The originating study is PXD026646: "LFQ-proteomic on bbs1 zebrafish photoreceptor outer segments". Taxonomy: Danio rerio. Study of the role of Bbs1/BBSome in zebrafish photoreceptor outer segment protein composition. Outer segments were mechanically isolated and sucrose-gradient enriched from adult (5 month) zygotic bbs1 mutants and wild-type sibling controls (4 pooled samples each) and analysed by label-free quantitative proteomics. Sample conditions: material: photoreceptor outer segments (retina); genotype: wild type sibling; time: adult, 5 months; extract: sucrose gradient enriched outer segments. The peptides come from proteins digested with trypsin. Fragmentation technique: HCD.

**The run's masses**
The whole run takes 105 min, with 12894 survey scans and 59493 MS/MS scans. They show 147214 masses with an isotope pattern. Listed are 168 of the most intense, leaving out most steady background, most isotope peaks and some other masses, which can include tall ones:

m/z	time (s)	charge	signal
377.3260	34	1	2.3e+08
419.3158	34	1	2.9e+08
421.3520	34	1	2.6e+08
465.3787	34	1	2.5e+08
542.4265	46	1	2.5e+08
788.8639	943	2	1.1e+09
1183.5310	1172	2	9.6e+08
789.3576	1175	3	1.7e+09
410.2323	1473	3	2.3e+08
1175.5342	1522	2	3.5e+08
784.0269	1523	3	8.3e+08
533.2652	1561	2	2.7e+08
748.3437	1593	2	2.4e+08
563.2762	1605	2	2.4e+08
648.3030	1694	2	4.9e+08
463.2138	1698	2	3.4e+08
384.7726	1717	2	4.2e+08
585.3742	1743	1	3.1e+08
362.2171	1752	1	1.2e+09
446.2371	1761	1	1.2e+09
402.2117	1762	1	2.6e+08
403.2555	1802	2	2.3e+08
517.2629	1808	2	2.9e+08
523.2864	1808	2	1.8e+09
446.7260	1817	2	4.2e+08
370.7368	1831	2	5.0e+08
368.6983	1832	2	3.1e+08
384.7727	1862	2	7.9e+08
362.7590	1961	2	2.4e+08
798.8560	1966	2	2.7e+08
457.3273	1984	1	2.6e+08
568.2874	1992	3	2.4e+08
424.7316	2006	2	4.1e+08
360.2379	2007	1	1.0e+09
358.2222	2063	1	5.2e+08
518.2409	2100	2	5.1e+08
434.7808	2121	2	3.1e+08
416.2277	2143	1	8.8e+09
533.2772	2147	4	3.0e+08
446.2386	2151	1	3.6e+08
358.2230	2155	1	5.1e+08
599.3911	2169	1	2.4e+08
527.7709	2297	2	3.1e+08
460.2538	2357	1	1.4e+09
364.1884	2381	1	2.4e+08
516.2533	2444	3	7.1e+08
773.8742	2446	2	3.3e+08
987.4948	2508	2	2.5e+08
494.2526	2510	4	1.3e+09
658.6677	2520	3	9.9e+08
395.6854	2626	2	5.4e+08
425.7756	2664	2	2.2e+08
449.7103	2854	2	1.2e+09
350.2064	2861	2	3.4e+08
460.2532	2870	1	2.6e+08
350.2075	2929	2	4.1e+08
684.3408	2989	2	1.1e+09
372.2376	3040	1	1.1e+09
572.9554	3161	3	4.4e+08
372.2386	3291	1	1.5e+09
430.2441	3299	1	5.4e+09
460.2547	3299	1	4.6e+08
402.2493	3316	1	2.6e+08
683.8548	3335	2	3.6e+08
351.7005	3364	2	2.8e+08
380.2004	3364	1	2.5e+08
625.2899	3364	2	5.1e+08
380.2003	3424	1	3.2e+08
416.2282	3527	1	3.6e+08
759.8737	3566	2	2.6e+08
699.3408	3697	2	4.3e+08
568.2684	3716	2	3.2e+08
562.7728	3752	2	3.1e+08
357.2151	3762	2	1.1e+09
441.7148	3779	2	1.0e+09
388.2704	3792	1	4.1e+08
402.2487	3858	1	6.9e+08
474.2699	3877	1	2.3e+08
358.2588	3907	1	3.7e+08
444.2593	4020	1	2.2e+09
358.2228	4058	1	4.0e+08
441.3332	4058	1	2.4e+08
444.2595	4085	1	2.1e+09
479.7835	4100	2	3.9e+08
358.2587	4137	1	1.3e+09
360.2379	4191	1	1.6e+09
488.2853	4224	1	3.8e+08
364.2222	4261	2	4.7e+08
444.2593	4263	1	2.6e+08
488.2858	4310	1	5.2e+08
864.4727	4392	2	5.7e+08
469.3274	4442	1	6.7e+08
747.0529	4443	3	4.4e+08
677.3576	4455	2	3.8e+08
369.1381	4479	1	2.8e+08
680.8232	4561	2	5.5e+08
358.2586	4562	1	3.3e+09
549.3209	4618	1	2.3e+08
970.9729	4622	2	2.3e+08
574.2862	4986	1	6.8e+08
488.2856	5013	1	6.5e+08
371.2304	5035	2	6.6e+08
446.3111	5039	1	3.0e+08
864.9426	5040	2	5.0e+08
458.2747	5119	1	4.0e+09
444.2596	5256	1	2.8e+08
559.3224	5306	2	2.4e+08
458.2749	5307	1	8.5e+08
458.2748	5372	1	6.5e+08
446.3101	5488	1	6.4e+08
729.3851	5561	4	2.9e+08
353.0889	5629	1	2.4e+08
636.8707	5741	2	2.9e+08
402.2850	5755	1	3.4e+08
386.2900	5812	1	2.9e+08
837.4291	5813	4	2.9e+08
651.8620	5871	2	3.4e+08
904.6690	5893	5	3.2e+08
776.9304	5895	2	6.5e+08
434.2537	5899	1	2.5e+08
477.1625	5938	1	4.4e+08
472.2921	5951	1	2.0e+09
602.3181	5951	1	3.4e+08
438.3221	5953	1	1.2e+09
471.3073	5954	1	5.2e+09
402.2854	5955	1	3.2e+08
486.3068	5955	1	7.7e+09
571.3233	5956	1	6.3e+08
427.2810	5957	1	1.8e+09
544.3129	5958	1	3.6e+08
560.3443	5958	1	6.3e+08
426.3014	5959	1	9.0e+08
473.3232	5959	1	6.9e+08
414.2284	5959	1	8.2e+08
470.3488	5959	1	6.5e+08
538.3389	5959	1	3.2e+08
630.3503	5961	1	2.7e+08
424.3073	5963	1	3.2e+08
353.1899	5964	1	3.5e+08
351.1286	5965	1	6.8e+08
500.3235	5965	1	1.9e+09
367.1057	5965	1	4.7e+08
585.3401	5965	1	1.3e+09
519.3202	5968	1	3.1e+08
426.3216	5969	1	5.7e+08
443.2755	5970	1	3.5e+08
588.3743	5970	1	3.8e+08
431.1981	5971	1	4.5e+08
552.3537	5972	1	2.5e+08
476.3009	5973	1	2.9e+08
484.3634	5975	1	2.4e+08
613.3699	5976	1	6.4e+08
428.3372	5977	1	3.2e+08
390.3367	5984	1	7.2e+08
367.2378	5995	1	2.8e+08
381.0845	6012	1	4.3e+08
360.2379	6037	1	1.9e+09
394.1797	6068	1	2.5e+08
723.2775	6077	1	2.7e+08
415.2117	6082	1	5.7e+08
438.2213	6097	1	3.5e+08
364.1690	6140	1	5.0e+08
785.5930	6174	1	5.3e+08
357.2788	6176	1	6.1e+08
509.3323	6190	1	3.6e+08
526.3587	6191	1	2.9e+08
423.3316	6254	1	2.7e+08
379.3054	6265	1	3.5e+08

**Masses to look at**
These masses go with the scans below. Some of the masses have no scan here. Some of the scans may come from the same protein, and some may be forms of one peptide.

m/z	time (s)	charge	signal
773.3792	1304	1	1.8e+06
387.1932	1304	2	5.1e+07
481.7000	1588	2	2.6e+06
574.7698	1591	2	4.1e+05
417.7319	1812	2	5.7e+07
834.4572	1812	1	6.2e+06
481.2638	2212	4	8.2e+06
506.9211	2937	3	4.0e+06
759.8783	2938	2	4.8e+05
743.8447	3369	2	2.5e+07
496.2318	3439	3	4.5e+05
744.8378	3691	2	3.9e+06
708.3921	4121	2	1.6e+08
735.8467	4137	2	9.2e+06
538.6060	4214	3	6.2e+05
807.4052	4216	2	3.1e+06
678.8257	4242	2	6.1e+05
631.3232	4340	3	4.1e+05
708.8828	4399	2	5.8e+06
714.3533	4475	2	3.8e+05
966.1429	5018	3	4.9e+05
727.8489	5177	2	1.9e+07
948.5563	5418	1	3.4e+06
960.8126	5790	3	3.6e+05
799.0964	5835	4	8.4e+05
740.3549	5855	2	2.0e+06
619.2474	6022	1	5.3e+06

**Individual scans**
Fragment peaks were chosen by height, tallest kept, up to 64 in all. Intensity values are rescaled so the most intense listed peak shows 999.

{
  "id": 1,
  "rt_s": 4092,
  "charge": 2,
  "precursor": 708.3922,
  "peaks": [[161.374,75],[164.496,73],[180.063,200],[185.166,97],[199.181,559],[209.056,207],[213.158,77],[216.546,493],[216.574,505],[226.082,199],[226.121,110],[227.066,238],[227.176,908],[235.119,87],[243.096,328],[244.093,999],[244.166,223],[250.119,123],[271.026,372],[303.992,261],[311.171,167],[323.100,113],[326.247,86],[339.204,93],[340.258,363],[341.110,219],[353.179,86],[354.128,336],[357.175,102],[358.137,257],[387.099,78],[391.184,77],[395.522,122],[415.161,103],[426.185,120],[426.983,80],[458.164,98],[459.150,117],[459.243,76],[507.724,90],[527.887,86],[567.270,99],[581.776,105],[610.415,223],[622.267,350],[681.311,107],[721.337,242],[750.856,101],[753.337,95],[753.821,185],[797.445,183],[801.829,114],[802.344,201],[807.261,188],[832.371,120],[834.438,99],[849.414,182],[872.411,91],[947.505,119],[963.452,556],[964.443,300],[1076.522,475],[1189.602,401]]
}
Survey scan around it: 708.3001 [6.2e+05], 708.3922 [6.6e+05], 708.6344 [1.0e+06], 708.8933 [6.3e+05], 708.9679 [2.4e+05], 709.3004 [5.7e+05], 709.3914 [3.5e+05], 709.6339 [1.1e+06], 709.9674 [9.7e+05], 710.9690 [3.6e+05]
Candidates: {"LLLLNQVGSSEDK": "high"}
Source protein: Rod outer segment membrane protein 1a isoform X1 (rom1a, A0AC58JI60)
Identified fragments: 199.181 a2 | 227.176 b2 | 340.258 b3 | 391.184 y3 | 622.267 y6 | 721.337 y7 | 832.371 y8-NH3 | 963.452 y9 | 1076.522 y10 | 1189.602 y11

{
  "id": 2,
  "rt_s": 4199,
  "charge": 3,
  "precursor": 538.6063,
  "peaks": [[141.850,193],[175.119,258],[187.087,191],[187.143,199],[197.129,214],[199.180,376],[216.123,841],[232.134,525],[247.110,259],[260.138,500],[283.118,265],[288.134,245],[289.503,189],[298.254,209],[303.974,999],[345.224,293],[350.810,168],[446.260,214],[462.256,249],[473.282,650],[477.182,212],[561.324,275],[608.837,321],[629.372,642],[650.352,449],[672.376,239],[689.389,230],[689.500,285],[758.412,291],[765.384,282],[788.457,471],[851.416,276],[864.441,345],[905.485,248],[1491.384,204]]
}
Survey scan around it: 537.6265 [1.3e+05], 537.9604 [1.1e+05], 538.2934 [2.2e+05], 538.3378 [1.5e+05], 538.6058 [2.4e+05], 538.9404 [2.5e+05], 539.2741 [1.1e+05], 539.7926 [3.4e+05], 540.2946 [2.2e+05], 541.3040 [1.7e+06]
Candidates: {"M[Oxidation]VM[Oxidation]TLTFEGVQAVR": "high"}
Source protein: Brain-type fatty acid-binding protein (fabp7a, Q9I8N9)
Identified fragments: 175.119 y1 | 247.110 b2 | 345.224 y3 | 473.282 y4 | 477.182 b4-H2O | 629.372 y6 | 758.412 y7 | 905.485 y8

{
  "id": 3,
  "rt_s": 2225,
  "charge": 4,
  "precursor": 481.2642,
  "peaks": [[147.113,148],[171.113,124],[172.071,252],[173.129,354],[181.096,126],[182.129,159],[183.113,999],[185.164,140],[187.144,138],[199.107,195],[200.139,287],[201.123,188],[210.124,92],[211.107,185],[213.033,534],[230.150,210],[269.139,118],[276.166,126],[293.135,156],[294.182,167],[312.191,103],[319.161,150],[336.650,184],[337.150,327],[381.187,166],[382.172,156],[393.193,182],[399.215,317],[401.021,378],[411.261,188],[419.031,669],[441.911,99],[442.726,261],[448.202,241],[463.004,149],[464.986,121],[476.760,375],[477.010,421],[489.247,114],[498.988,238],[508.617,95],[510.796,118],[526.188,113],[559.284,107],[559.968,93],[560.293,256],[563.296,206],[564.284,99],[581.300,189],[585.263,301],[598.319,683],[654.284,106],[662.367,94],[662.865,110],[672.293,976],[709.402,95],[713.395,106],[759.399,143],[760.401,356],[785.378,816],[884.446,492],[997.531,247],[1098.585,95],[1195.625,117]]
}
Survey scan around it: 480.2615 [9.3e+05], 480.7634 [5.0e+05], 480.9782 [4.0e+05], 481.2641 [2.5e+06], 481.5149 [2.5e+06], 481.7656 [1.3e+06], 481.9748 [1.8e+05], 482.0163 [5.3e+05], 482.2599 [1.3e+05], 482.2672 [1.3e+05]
Candidates: {"QVGNVTKPTIVISHEGDK": "high"}
Source protein: Brain-type fatty acid-binding protein (fabp7a, Q9I8N9)
Identified fragments: 147.113 y1 | 171.113 PT-CO internal | 172.071 GN internal | 173.129 VT-CO internal | 181.096 PT-H2O internal | 183.113 VT-H2O internal | 199.107 PT internal | 200.139 a2 | 201.123 VT internal | 210.124 b2-H2O | 211.107 b2-NH3 | 230.150 TK internal | 293.135 y5 2+ | 294.182 PTI-H2O internal | 312.191 PTI internal | 319.161 y3 | 336.650 y6 2+ | 381.187 b4-H2O | 382.172 b4-NH3 | 393.193 y7 2+ | 399.215 y11 3+ | 411.261 PTIV internal | 441.911 y12 3+ | 442.726 y8 2+ | 448.202 y4 | 476.760 p-H2O 4+ | 477.010 p-NH3 4+ | 508.617 y14 3+ | 510.796 b10-H2O 2+ | 581.300 b6-H2O | 585.263 y5 | 598.319 y11 2+ | 654.284 y6-H2O | 662.367 y12 2+ | 662.865 y12 2+ M+1 | 672.293 y6 | 709.402 b7-H2O | 785.378 y7 | 884.446 y8 | 997.531 y9 | 1098.585 y10 | 1195.625 y11

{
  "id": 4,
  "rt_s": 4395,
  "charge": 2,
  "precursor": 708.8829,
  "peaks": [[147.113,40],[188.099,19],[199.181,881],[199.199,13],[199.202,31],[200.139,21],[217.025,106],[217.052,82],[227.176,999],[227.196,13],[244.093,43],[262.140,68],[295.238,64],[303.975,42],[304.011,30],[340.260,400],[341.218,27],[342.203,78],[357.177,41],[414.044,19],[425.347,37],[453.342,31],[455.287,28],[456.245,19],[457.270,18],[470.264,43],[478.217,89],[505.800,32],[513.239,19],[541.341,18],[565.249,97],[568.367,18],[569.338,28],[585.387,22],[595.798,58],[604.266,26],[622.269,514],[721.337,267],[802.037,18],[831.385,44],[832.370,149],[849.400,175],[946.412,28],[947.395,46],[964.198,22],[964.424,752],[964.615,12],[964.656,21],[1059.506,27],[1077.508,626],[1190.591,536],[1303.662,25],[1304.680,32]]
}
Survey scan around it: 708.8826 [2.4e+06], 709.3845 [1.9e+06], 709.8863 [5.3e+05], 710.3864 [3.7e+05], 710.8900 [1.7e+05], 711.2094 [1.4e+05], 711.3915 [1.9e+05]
Relative to scan 1, this peptide measures about 0.98 Da heavier. The peaks in common include scan 1's b2, b3, y6 and y7. Shifted by that mass: scan 1's y9 to 964.424, y10 to 1077.508, y11 to 1190.591.
Candidates: {"LLLLN[Deamidated]QVGSSEDK": "high"}
Source protein: Rod outer segment membrane protein 1a isoform X1 (rom1a, A0AC58JI60)
Identified fragments: 147.113 y1 | 199.181 a2 | 227.176 b2 | 244.093 N[Deamidated]Q internal | 262.140 y2 | 340.260 b3 | 342.203 LLN[Deamidated] internal | 357.177 LN[Deamidated]Q internal | 425.347 a4 | 453.342 b4 | 455.287 LLLN[Deamidated] internal | 456.245 LN[Deamidated]QV internal | 470.264 LLN[Deamidated]Q internal | 478.217 y4 | 565.249 y5 | 568.367 b5 | 595.798 y11 2+ | 622.269 y6 | 721.337 y7 | 831.385 y8-H2O | 832.370 y8-NH3 | 849.400 y8 | 946.412 y9-H2O | 947.395 y9-NH3 | 964.424 y9 | 1059.506 y10-H2O | 1077.508 y10 | 1190.591 y11 | 1303.662 y12

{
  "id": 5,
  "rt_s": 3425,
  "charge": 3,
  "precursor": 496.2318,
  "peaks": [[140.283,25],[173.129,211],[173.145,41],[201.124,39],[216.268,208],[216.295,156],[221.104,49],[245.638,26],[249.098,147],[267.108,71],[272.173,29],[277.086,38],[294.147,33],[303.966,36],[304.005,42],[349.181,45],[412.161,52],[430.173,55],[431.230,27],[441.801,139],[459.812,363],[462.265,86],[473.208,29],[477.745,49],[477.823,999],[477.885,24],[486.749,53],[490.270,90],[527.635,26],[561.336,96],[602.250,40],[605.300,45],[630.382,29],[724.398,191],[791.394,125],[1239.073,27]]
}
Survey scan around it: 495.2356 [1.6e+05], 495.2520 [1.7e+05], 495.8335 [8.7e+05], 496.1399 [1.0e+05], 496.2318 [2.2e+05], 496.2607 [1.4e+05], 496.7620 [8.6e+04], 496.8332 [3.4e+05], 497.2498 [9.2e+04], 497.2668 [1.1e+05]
Candidates: {"ETIM[Oxidation]EYVDPVM[Oxidation]K": "fairly high"}
Source protein: Rod outer segment membrane protein 1a isoform X1 (rom1a, A0AC58JI60)
Identified fragments: 245.638 y4 2+ | 294.147 y2 | 473.208 b4-H2O | 490.270 y4 | 602.250 b5-H2O | 605.300 y5

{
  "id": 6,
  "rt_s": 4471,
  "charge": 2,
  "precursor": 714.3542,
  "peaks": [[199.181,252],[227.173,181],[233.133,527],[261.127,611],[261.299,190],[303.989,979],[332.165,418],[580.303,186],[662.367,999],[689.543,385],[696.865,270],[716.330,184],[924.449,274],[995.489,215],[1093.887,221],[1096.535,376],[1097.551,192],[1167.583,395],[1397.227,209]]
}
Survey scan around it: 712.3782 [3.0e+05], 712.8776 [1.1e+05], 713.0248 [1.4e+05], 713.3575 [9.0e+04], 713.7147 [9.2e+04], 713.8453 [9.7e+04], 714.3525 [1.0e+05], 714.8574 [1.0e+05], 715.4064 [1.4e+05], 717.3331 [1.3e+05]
Candidates: {"M[Oxidation]LATAFDPYLGGR": "fairly high"}
Source protein: Heat shock 70 kDa protein 4L (hspa4l, X1WBR5)
Identified fragments: 233.133 a2 | 261.127 b2 | 332.165 b3 | 662.367 y6 | 924.449 y8 | 995.489 y9 | 1096.535 y10 | 1167.583 y11

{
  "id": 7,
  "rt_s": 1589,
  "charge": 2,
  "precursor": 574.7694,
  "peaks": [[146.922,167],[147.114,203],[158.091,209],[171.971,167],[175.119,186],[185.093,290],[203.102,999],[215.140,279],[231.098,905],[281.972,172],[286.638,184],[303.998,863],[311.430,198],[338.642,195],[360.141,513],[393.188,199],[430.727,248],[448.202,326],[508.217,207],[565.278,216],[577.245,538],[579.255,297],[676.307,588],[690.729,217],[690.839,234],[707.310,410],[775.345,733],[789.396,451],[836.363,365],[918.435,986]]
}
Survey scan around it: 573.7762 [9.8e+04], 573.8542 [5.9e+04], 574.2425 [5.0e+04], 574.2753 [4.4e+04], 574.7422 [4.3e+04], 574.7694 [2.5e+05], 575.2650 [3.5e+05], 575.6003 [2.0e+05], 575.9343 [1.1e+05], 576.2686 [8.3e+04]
Candidates: {"TEELVEEGDK": "high"}
Source protein: Heat shock 70 kDa protein 4L (hspa4l, X1WBR5)
Identified fragments: 147.114 y1 | 203.102 a2 | 231.098 b2 | 360.141 b3 | 448.202 y4 | 577.245 y5 | 676.307 y6 | 789.396 y7 | 918.435 y8

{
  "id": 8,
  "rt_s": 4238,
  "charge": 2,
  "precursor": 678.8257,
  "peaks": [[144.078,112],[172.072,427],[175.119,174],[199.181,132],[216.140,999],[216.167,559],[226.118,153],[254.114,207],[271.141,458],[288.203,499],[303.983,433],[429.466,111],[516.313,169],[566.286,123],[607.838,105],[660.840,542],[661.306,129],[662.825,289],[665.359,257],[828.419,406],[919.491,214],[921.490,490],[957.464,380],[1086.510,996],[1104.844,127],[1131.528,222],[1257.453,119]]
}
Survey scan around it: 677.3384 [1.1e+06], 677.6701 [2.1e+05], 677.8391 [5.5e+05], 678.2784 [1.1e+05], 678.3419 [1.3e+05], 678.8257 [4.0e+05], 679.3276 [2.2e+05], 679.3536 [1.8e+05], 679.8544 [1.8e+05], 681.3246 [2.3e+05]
Candidates: {"NGVEEYVYDLR": "high"}
Source protein: Heat shock 70 kDa protein 4L (hspa4l, X1WBR5)
Identified fragments: 144.078 a2 | 172.072 b2 | 175.119 y1 | 254.114 b3-NH3 | 271.141 b3 | 288.203 y2 | 566.286 y4 | 665.359 y5 | 828.419 y6 | 957.464 y7 | 1086.510 y8

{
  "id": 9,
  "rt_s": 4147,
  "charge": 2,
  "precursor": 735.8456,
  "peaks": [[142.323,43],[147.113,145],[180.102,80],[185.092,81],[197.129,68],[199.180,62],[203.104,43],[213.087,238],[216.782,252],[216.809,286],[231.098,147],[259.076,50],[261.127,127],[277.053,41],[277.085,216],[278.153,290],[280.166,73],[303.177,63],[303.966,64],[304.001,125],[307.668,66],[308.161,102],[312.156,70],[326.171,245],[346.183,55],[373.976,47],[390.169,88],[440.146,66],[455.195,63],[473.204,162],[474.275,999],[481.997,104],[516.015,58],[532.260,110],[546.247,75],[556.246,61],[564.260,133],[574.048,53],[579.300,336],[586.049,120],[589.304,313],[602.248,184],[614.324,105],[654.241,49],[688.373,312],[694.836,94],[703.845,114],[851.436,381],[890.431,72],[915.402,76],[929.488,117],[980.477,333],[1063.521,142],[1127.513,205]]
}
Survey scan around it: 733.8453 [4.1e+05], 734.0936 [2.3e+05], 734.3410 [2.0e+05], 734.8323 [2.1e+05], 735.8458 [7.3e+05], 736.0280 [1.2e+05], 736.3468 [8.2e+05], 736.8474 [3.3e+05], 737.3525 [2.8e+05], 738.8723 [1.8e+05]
Relative to scan 5, this peptide measures about 16.00 Da lighter. Shifted by that mass: that scan's y2 to 278.153, y4 to 474.275, y5 to 589.304.
Candidates: {"ETIM[Oxidation]EYVDPVMK": "high"}
Source protein: Rod outer segment membrane protein 1a isoform X1 (rom1a, A0AC58JI60)
Identified fragments: 147.113 y1 | 197.129 PV internal | 203.104 a2 | 213.087 b2-H2O | 231.098 b2 | 259.076 M[Oxidation]E-H2O internal | 261.127 y2-NH3 | 277.085 M[Oxidation]E internal | 278.153 y2 | 312.156 VDP internal | 326.171 b3-H2O | 390.169 IM[Oxidation]E internal | 440.146 M[Oxidation]EY internal | 473.204 b4-H2O | 474.275 y4 | 532.260 y9-CH4SO 2+ | 564.260 y9 2+ | 589.304 y5 | 602.248 b5-H2O | 688.373 y6 | 703.845 p-CH4SO 2+ | 851.436 y7 | 980.477 y8 | 1063.521 y9-CH4SO | 1127.513 y9

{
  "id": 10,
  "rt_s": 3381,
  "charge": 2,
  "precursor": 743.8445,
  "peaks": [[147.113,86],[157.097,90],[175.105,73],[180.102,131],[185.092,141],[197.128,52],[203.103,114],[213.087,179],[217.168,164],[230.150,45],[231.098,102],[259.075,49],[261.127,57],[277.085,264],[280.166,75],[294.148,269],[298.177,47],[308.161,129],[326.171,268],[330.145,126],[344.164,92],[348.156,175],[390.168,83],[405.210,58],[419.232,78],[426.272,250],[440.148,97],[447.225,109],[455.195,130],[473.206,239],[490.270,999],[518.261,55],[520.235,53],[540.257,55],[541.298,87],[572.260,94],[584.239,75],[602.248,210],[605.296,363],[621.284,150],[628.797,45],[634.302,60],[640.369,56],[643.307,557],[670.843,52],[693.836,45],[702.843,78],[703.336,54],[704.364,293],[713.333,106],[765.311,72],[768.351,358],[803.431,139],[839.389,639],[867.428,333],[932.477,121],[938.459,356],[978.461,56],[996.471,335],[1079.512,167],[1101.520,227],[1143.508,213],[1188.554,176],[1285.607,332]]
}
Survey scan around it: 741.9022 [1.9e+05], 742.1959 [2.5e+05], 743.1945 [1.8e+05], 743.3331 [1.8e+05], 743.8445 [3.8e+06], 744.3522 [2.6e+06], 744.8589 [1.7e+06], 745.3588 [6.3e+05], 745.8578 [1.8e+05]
Same neutral mass as scan 5, in a different charge state. The peaks in common include scan 5's y2, y4 and y5.
Candidates: {"ETIM[Oxidation]EYVDPVM[Oxidation]K": "high"}
Source protein: Rod outer segment membrane protein 1a isoform X1 (rom1a, A0AC58JI60)
Identified fragments: 147.113 y1 | 203.103 a2 | 213.087 b2-H2O | 230.150 y2-CH4SO | 231.098 b2 | 294.148 y2 | 326.171 b3-H2O | 344.164 PVM[Oxidation] internal | 390.168 IM[Oxidation]E internal | 426.272 y4-CH4SO | 440.148 M[Oxidation]EY internal | 473.206 b4-H2O | 490.270 y4 | 540.257 y9-CH4SO 2+ | 541.298 y5-CH4SO | 572.260 y9 2+ | 602.248 b5-H2O | 605.296 y5 | 628.797 y10 2+ | 640.369 y6-CH4SO | 704.364 y6 | 765.311 b6-H2O | 803.431 y7-CH4SO | 867.428 y7 | 932.477 y8-CH4SO | 978.461 y8-H2O | 996.471 y8 | 1079.512 y9-CH4SO | 1143.508 y9

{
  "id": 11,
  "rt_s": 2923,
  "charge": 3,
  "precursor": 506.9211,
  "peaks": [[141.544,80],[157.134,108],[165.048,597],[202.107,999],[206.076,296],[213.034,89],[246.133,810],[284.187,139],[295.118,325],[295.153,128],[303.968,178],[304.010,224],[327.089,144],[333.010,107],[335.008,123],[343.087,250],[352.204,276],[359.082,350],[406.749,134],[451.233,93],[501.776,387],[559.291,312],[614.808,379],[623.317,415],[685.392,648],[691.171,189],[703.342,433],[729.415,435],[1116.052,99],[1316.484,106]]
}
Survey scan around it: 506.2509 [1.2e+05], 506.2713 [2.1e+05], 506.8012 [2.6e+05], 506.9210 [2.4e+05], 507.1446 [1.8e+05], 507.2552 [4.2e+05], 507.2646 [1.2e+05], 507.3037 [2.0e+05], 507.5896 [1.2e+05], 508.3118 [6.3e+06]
Candidates: {"IC[Carbamidomethyl]QDALDAGRFPR": "fairly high"}
Source protein: Rod outer segment membrane protein 1a isoform X1 (rom1a, A0AC58JI60)
Identified fragments: 352.204 y6 2+ | 501.776 y9 2+ | 559.291 y10 2+ | 614.808 y11-NH3 2+ | 623.317 y11 2+ | 703.342 y12 2+

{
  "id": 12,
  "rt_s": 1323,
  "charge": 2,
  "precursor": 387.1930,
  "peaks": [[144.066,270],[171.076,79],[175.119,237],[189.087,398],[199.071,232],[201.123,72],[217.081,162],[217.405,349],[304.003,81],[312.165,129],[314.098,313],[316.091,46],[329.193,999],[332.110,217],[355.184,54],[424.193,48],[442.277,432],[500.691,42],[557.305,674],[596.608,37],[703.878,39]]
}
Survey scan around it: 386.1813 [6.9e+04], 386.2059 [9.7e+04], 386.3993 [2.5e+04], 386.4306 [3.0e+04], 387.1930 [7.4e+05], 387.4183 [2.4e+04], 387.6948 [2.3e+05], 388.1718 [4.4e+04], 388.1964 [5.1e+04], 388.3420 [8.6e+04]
Candidates: {"DTDIPGR": "fairly high"}
Source protein: Rod outer segment membrane protein 1a isoform X1 (rom1a, A0AC58JI60)
Identified fragments: 175.119 y1 | 189.087 a2 | 199.071 b2-H2O | 217.081 b2 | 312.165 y3-NH3 | 314.098 b3-H2O | 329.193 y3 | 332.110 b3 | 442.277 y4 | 557.305 y5

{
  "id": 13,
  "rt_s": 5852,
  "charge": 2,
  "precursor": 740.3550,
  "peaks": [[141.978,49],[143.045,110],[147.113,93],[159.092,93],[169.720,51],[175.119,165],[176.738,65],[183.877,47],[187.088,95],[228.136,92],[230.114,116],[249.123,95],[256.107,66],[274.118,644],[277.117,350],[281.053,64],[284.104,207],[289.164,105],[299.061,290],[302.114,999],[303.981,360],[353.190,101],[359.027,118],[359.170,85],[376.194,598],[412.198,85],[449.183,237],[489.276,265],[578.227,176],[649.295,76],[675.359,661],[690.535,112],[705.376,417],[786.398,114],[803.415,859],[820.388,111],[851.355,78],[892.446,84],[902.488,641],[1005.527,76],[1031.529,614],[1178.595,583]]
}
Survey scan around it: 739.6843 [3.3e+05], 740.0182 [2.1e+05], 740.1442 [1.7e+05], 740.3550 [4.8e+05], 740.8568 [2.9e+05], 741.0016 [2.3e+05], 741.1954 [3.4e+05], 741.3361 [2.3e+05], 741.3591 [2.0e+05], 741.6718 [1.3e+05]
Candidates: {"DWFEVQWISNR": "high"}
Source protein: Rod outer segment membrane protein 1a isoform X1 (rom1a, A0AC58JI60)
Identified fragments: 159.092 immonium W | 175.119 y1 | 228.136 VQ internal | 249.123 FE-CO internal | 274.118 a2 | 277.117 FE internal | 284.104 b2-H2O | 289.164 y2 | 302.114 b2 | 359.170 y3-NH3 | 376.194 y3 | 449.183 b3 | 489.276 y4 | 578.227 b4 | 675.359 y5 | 786.398 y6-NH3 | 803.415 y6 | 902.488 y7 | 1031.529 y8 | 1178.595 y9

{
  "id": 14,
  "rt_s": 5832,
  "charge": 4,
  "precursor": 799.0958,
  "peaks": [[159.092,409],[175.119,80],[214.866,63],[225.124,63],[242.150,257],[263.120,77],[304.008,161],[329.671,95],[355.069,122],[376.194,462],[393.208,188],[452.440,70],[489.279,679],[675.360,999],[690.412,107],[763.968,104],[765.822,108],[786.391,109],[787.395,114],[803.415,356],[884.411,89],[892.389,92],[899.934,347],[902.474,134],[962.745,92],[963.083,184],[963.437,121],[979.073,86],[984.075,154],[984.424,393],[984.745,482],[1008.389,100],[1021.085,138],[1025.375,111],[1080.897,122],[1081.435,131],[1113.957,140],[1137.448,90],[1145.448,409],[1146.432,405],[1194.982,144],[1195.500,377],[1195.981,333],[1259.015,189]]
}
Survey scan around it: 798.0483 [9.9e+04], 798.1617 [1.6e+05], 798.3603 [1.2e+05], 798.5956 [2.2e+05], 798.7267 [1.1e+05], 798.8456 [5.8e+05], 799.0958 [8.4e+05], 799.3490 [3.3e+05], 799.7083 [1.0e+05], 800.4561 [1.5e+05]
Relative to scan 13, the neutral mass is about 1713.66 Da heavier. Recurring here: scan 13's y1, y3, y4, y5, y6 and y7.
Candidates: {"LQM[Oxidation]EFHCCGNTDYRDWFEVQWISNR": "fairly high"}
Source protein: Rod outer segment membrane protein 1a isoform X1 (rom1a, A0AC58JI60)
Identified fragments: 159.092 immonium W | 175.119 y1 | 225.124 b2-NH3 | 242.150 b2 | 329.671 y5-NH3 2+ | 376.194 y3 | 393.208 y6-H2O 2+ | 489.279 y4 | 675.360 y5 | 786.391 y6-NH3 | 803.415 y6 | 899.934 y13 2+ | 902.474 y7 | 984.745 y23 3+ | 1008.389 b8 | 1137.448 b18-H2O 2+ | 1146.432 b18 2+ | 1195.981 b19 2+

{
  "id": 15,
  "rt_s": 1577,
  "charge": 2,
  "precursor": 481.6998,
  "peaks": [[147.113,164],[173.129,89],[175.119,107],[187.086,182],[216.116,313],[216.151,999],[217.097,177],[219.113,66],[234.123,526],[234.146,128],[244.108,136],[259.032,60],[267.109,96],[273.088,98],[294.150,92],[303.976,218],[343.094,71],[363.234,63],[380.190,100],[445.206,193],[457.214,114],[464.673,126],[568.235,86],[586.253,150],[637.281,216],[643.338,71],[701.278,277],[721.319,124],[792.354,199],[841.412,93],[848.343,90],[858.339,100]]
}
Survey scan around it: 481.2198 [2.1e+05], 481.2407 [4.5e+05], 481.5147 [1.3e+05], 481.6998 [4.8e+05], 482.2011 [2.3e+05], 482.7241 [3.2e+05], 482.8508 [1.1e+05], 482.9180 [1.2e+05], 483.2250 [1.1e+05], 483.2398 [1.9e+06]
Candidates: {"NFDEYM[Oxidation]K": "high"}
Source protein: Brain-type fatty acid-binding protein (fabp7a, Q9I8N9)
Identified fragments: 147.113 y1 | 234.123 a2 | 244.108 b2-H2O | 294.150 y2 | 457.214 y3 | 568.235 y4-H2O | 586.253 y4 | 637.281 y5-CH4SO | 701.278 y5 | 848.343 y6

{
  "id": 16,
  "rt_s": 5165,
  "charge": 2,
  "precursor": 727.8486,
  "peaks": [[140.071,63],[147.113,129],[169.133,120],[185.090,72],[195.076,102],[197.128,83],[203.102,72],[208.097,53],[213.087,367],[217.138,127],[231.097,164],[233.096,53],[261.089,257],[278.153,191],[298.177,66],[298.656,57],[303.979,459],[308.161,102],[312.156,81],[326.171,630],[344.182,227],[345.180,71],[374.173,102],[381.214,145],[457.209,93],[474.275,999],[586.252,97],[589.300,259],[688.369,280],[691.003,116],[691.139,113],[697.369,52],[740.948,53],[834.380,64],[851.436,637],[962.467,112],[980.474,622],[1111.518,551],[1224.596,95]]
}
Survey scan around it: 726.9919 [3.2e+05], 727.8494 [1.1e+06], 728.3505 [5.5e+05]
Relative to scan 9, the neutral mass is about 15.99 Da lighter. The peaks in common include that scan's b2, y1, y2, y4, y5, y6, y7 and y8. Shifted by that mass: that scan's y9 to 1111.518.
Candidates: {"ETIMEYVDPVMK": "high"}
Source protein: Rod outer segment membrane protein 1a isoform X1 (rom1a, A0AC58JI60)
Identified fragments: 147.113 y1 | 169.133 PV-CO internal | 197.128 PV internal | 203.102 a2 | 213.087 b2-H2O | 231.097 b2 | 233.096 ME-CO internal | 261.089 ME internal | 278.153 y2 | 312.156 VDP internal | 326.171 b3-H2O | 344.182 b3 | 374.173 IME internal | 457.209 b4-H2O | 474.275 y4 | 586.252 b5-H2O | 589.300 y5 | 688.369 y6 | 851.436 y7 | 962.467 y8-H2O | 980.474 y8 | 1111.518 y9 | 1224.596 y10

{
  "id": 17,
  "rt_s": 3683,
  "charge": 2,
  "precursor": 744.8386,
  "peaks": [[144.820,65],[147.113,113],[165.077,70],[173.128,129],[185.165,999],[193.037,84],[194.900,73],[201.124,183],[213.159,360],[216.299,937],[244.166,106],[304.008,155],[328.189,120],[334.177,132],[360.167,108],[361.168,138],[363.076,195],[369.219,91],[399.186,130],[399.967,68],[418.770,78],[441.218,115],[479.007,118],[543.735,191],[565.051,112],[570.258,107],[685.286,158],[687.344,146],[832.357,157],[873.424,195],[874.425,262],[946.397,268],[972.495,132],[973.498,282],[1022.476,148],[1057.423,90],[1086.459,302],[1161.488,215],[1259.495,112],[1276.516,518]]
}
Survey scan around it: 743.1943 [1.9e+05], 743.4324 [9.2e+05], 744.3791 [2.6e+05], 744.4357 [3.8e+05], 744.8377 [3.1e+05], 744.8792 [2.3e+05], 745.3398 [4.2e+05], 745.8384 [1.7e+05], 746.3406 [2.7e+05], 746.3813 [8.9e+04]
Candidates: {"LVDSQNFDEYMK": "high"}
Source protein: Brain-type fatty acid-binding protein (fabp7a, Q9I8N9)
Identified fragments: 147.113 y1 | 185.165 a2 | 213.159 b2 | 328.189 b3 | 441.218 y3 | 570.258 y4 | 685.286 y5 | 832.357 y6 | 946.397 y7 | 1057.423 y8-NH3 | 1161.488 y9 | 1259.495 y10-NH3 | 1276.516 y10

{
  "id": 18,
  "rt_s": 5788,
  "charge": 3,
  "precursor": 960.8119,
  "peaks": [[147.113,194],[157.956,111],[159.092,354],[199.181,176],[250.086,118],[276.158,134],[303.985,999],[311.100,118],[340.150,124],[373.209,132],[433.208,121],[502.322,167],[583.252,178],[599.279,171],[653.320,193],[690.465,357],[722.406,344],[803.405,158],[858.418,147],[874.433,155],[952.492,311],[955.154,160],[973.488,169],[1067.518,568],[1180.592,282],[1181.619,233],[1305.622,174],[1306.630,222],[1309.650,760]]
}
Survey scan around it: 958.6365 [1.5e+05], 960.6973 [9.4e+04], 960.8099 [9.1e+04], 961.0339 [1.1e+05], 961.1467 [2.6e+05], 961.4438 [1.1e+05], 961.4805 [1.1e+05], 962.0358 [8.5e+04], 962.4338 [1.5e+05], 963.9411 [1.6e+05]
Candidates: {"LLQTSMEAVAGQENVEIDTEGYLLEK": "fairly high"}
Source protein: Rod outer segment membrane protein 1a isoform X1 (rom1a, A0AC58JI60)
Identified fragments: 147.113 y1 | 199.181 a2 | 276.158 y2 | 502.322 y4 | 722.406 y6 | 803.405 b7 | 874.433 b8 | 952.492 y8 | 955.154 p-NH3 3+ | 973.488 b9 | 1067.518 y9 | 1180.592 y10 | 1309.650 y11

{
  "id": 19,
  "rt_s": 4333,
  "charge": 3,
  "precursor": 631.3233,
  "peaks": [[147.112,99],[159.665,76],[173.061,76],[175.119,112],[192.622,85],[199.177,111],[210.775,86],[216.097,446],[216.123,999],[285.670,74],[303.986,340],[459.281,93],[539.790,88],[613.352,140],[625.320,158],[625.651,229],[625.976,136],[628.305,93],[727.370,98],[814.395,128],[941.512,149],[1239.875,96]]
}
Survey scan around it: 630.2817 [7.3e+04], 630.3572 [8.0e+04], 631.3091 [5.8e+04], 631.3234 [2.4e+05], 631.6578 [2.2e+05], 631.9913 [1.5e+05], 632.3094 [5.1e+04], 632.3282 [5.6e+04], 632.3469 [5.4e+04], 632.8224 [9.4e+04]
Candidates: {"QLDRDVLTHFVEYEK": "fairly high"}
Source protein: Heat shock 70 kDa protein 4L (hspa4l, X1WBR5)
Identified fragments: 147.112 y1 | 539.790 b9 2+ | 625.320 p-H2O 3+ | 625.651 p-NH3 3+ | 628.305 b5 | 727.370 b6 | 814.395 y6 | 941.512 b8

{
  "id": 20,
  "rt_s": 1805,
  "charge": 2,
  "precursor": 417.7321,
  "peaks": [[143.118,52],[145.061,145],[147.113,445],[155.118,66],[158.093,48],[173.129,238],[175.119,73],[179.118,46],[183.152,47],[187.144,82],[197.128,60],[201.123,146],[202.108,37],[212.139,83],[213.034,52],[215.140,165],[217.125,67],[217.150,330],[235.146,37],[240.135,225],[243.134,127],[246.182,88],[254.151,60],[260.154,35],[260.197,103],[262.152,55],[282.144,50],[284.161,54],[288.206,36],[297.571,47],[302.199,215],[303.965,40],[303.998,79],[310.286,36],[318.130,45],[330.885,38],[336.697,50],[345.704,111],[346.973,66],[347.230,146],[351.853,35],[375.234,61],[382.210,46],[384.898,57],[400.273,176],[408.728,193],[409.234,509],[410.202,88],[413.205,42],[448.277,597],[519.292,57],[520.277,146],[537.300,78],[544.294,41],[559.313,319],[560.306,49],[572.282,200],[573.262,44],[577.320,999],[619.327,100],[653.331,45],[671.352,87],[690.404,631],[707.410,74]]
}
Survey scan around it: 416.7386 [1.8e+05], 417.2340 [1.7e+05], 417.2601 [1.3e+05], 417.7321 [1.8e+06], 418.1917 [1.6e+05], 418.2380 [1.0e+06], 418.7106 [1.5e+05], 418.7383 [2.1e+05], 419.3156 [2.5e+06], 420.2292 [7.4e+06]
Candidates: {"GSLETSLK": "high"}
Source protein: Rod outer segment membrane protein 1a isoform X1 (rom1a, A0AC58JI60)
Identified fragments: 145.061 b2 | 147.113 y1 | 173.129 SL-CO internal | 201.123 SL internal | 215.140 LE-CO internal | 240.135 b3-H2O | 243.134 LE internal | 260.197 y2 | 318.130 ETS internal | 336.697 y6-H2O 2+ | 345.704 y6 2+ | 347.230 y3 | 408.728 p-H2O 2+ | 448.277 y4 | 559.313 y5-H2O | 577.320 y5 | 690.404 y6

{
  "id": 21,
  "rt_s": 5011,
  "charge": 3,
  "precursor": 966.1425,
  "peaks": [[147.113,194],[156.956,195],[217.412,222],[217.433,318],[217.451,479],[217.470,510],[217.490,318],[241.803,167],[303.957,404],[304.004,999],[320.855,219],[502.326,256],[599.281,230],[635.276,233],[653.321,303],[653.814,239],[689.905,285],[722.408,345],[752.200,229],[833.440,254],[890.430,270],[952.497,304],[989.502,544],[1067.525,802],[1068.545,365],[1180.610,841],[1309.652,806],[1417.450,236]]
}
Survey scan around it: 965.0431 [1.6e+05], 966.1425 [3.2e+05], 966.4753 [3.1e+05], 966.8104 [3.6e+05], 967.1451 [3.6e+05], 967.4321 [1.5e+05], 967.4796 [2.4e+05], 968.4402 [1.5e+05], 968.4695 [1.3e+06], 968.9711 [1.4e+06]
Against scan 18, this peptide measures about 15.99 Da heavier. Recurring here: that scan's y1, y4, y6, y8, y9, y10 and y11. Shifted by that mass: that scan's b8 to 890.430, b9 to 989.502.
Candidates: {"LLQTSM[Oxidation]EAVAGQENVEIDTEGYLLEK": "fairly high"}
Source protein: Rod outer segment membrane protein 1a isoform X1 (rom1a, A0AC58JI60)
Identified fragments: 147.113 y1 | 502.326 y4 | 722.408 y6 | 833.440 y7-H2O | 890.430 b8 | 952.497 y8 | 989.502 b9 | 1067.525 y9 | 1180.610 y10 | 1309.652 y11

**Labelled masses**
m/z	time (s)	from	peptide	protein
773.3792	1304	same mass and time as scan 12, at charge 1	DTDIPGR	rom1a
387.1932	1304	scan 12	DTDIPGR	rom1a
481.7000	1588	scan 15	NFDEYM[Oxidation]K	fabp7a
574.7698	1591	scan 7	TEELVEEGDK	hspa4l
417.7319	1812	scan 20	GSLETSLK	rom1a
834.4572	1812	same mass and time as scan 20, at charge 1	GSLETSLK	rom1a
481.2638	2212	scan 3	QVGNVTKPTIVISHEGDK	fabp7a
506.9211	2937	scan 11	IC[Carbamidomethyl]QDALDAGRFPR	rom1a
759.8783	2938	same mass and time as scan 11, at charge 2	IC[Carbamidomethyl]QDALDAGRFPR	rom1a
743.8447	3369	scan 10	ETIM[Oxidation]EYVDPVM[Oxidation]K	rom1a
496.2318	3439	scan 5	ETIM[Oxidation]EYVDPVM[Oxidation]K	rom1a
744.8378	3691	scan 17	LVDSQNFDEYMK	fabp7a
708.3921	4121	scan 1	LLLLNQVGSSEDK	rom1a
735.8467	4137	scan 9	ETIM[Oxidation]EYVDPVMK	rom1a
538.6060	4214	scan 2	M[Oxidation]VM[Oxidation]TLTFEGVQAVR	fabp7a
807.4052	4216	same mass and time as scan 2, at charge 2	M[Oxidation]VM[Oxidation]TLTFEGVQAVR	fabp7a
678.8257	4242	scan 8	NGVEEYVYDLR	hspa4l
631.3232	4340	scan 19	QLDRDVLTHFVEYEK	hspa4l
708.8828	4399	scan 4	LLLLN[Deamidated]QVGSSEDK	rom1a
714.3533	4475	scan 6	M[Oxidation]LATAFDPYLGGR	hspa4l
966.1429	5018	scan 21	LLQTSM[Oxidation]EAVAGQENVEIDTEGYLLEK	rom1a
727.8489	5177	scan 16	ETIMEYVDPVMK	rom1a
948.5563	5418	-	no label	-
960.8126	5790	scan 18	LLQTSMEAVAGQENVEIDTEGYLLEK	rom1a
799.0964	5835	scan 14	LQM[Oxidation]EFHCCGNTDYRDWFEVQWISNR	rom1a
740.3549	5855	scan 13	DWFEVQWISNR	rom1a
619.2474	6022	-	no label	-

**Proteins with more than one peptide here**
- Scans 1, 4, 5, 9, 10, 11, 12, 13, 14, 16, 18, 20 and 21: 8 peptides of Rod outer segment membrane protein 1a isoform X1 (rom1a, A0AC58JI60). These scans cover residues 81-93, 124-131, 143-149, 159-183, 285-310 and 314-338 of its 346 residues.
- Scans 2, 3, 15 and 17: 4 peptides of Brain-type fatty acid-binding protein (fabp7a, Q9I8N9). These scans cover residues 11-22, 32-49 and 114-127 of its 132 residues.
- Scans 6, 7, 8 and 19: 4 peptides of Heat shock 70 kDa protein 4L (hspa4l, X1WBR5). These scans cover residues 222-234, 583-597, 614-624 and 785-794 of its 826 residues.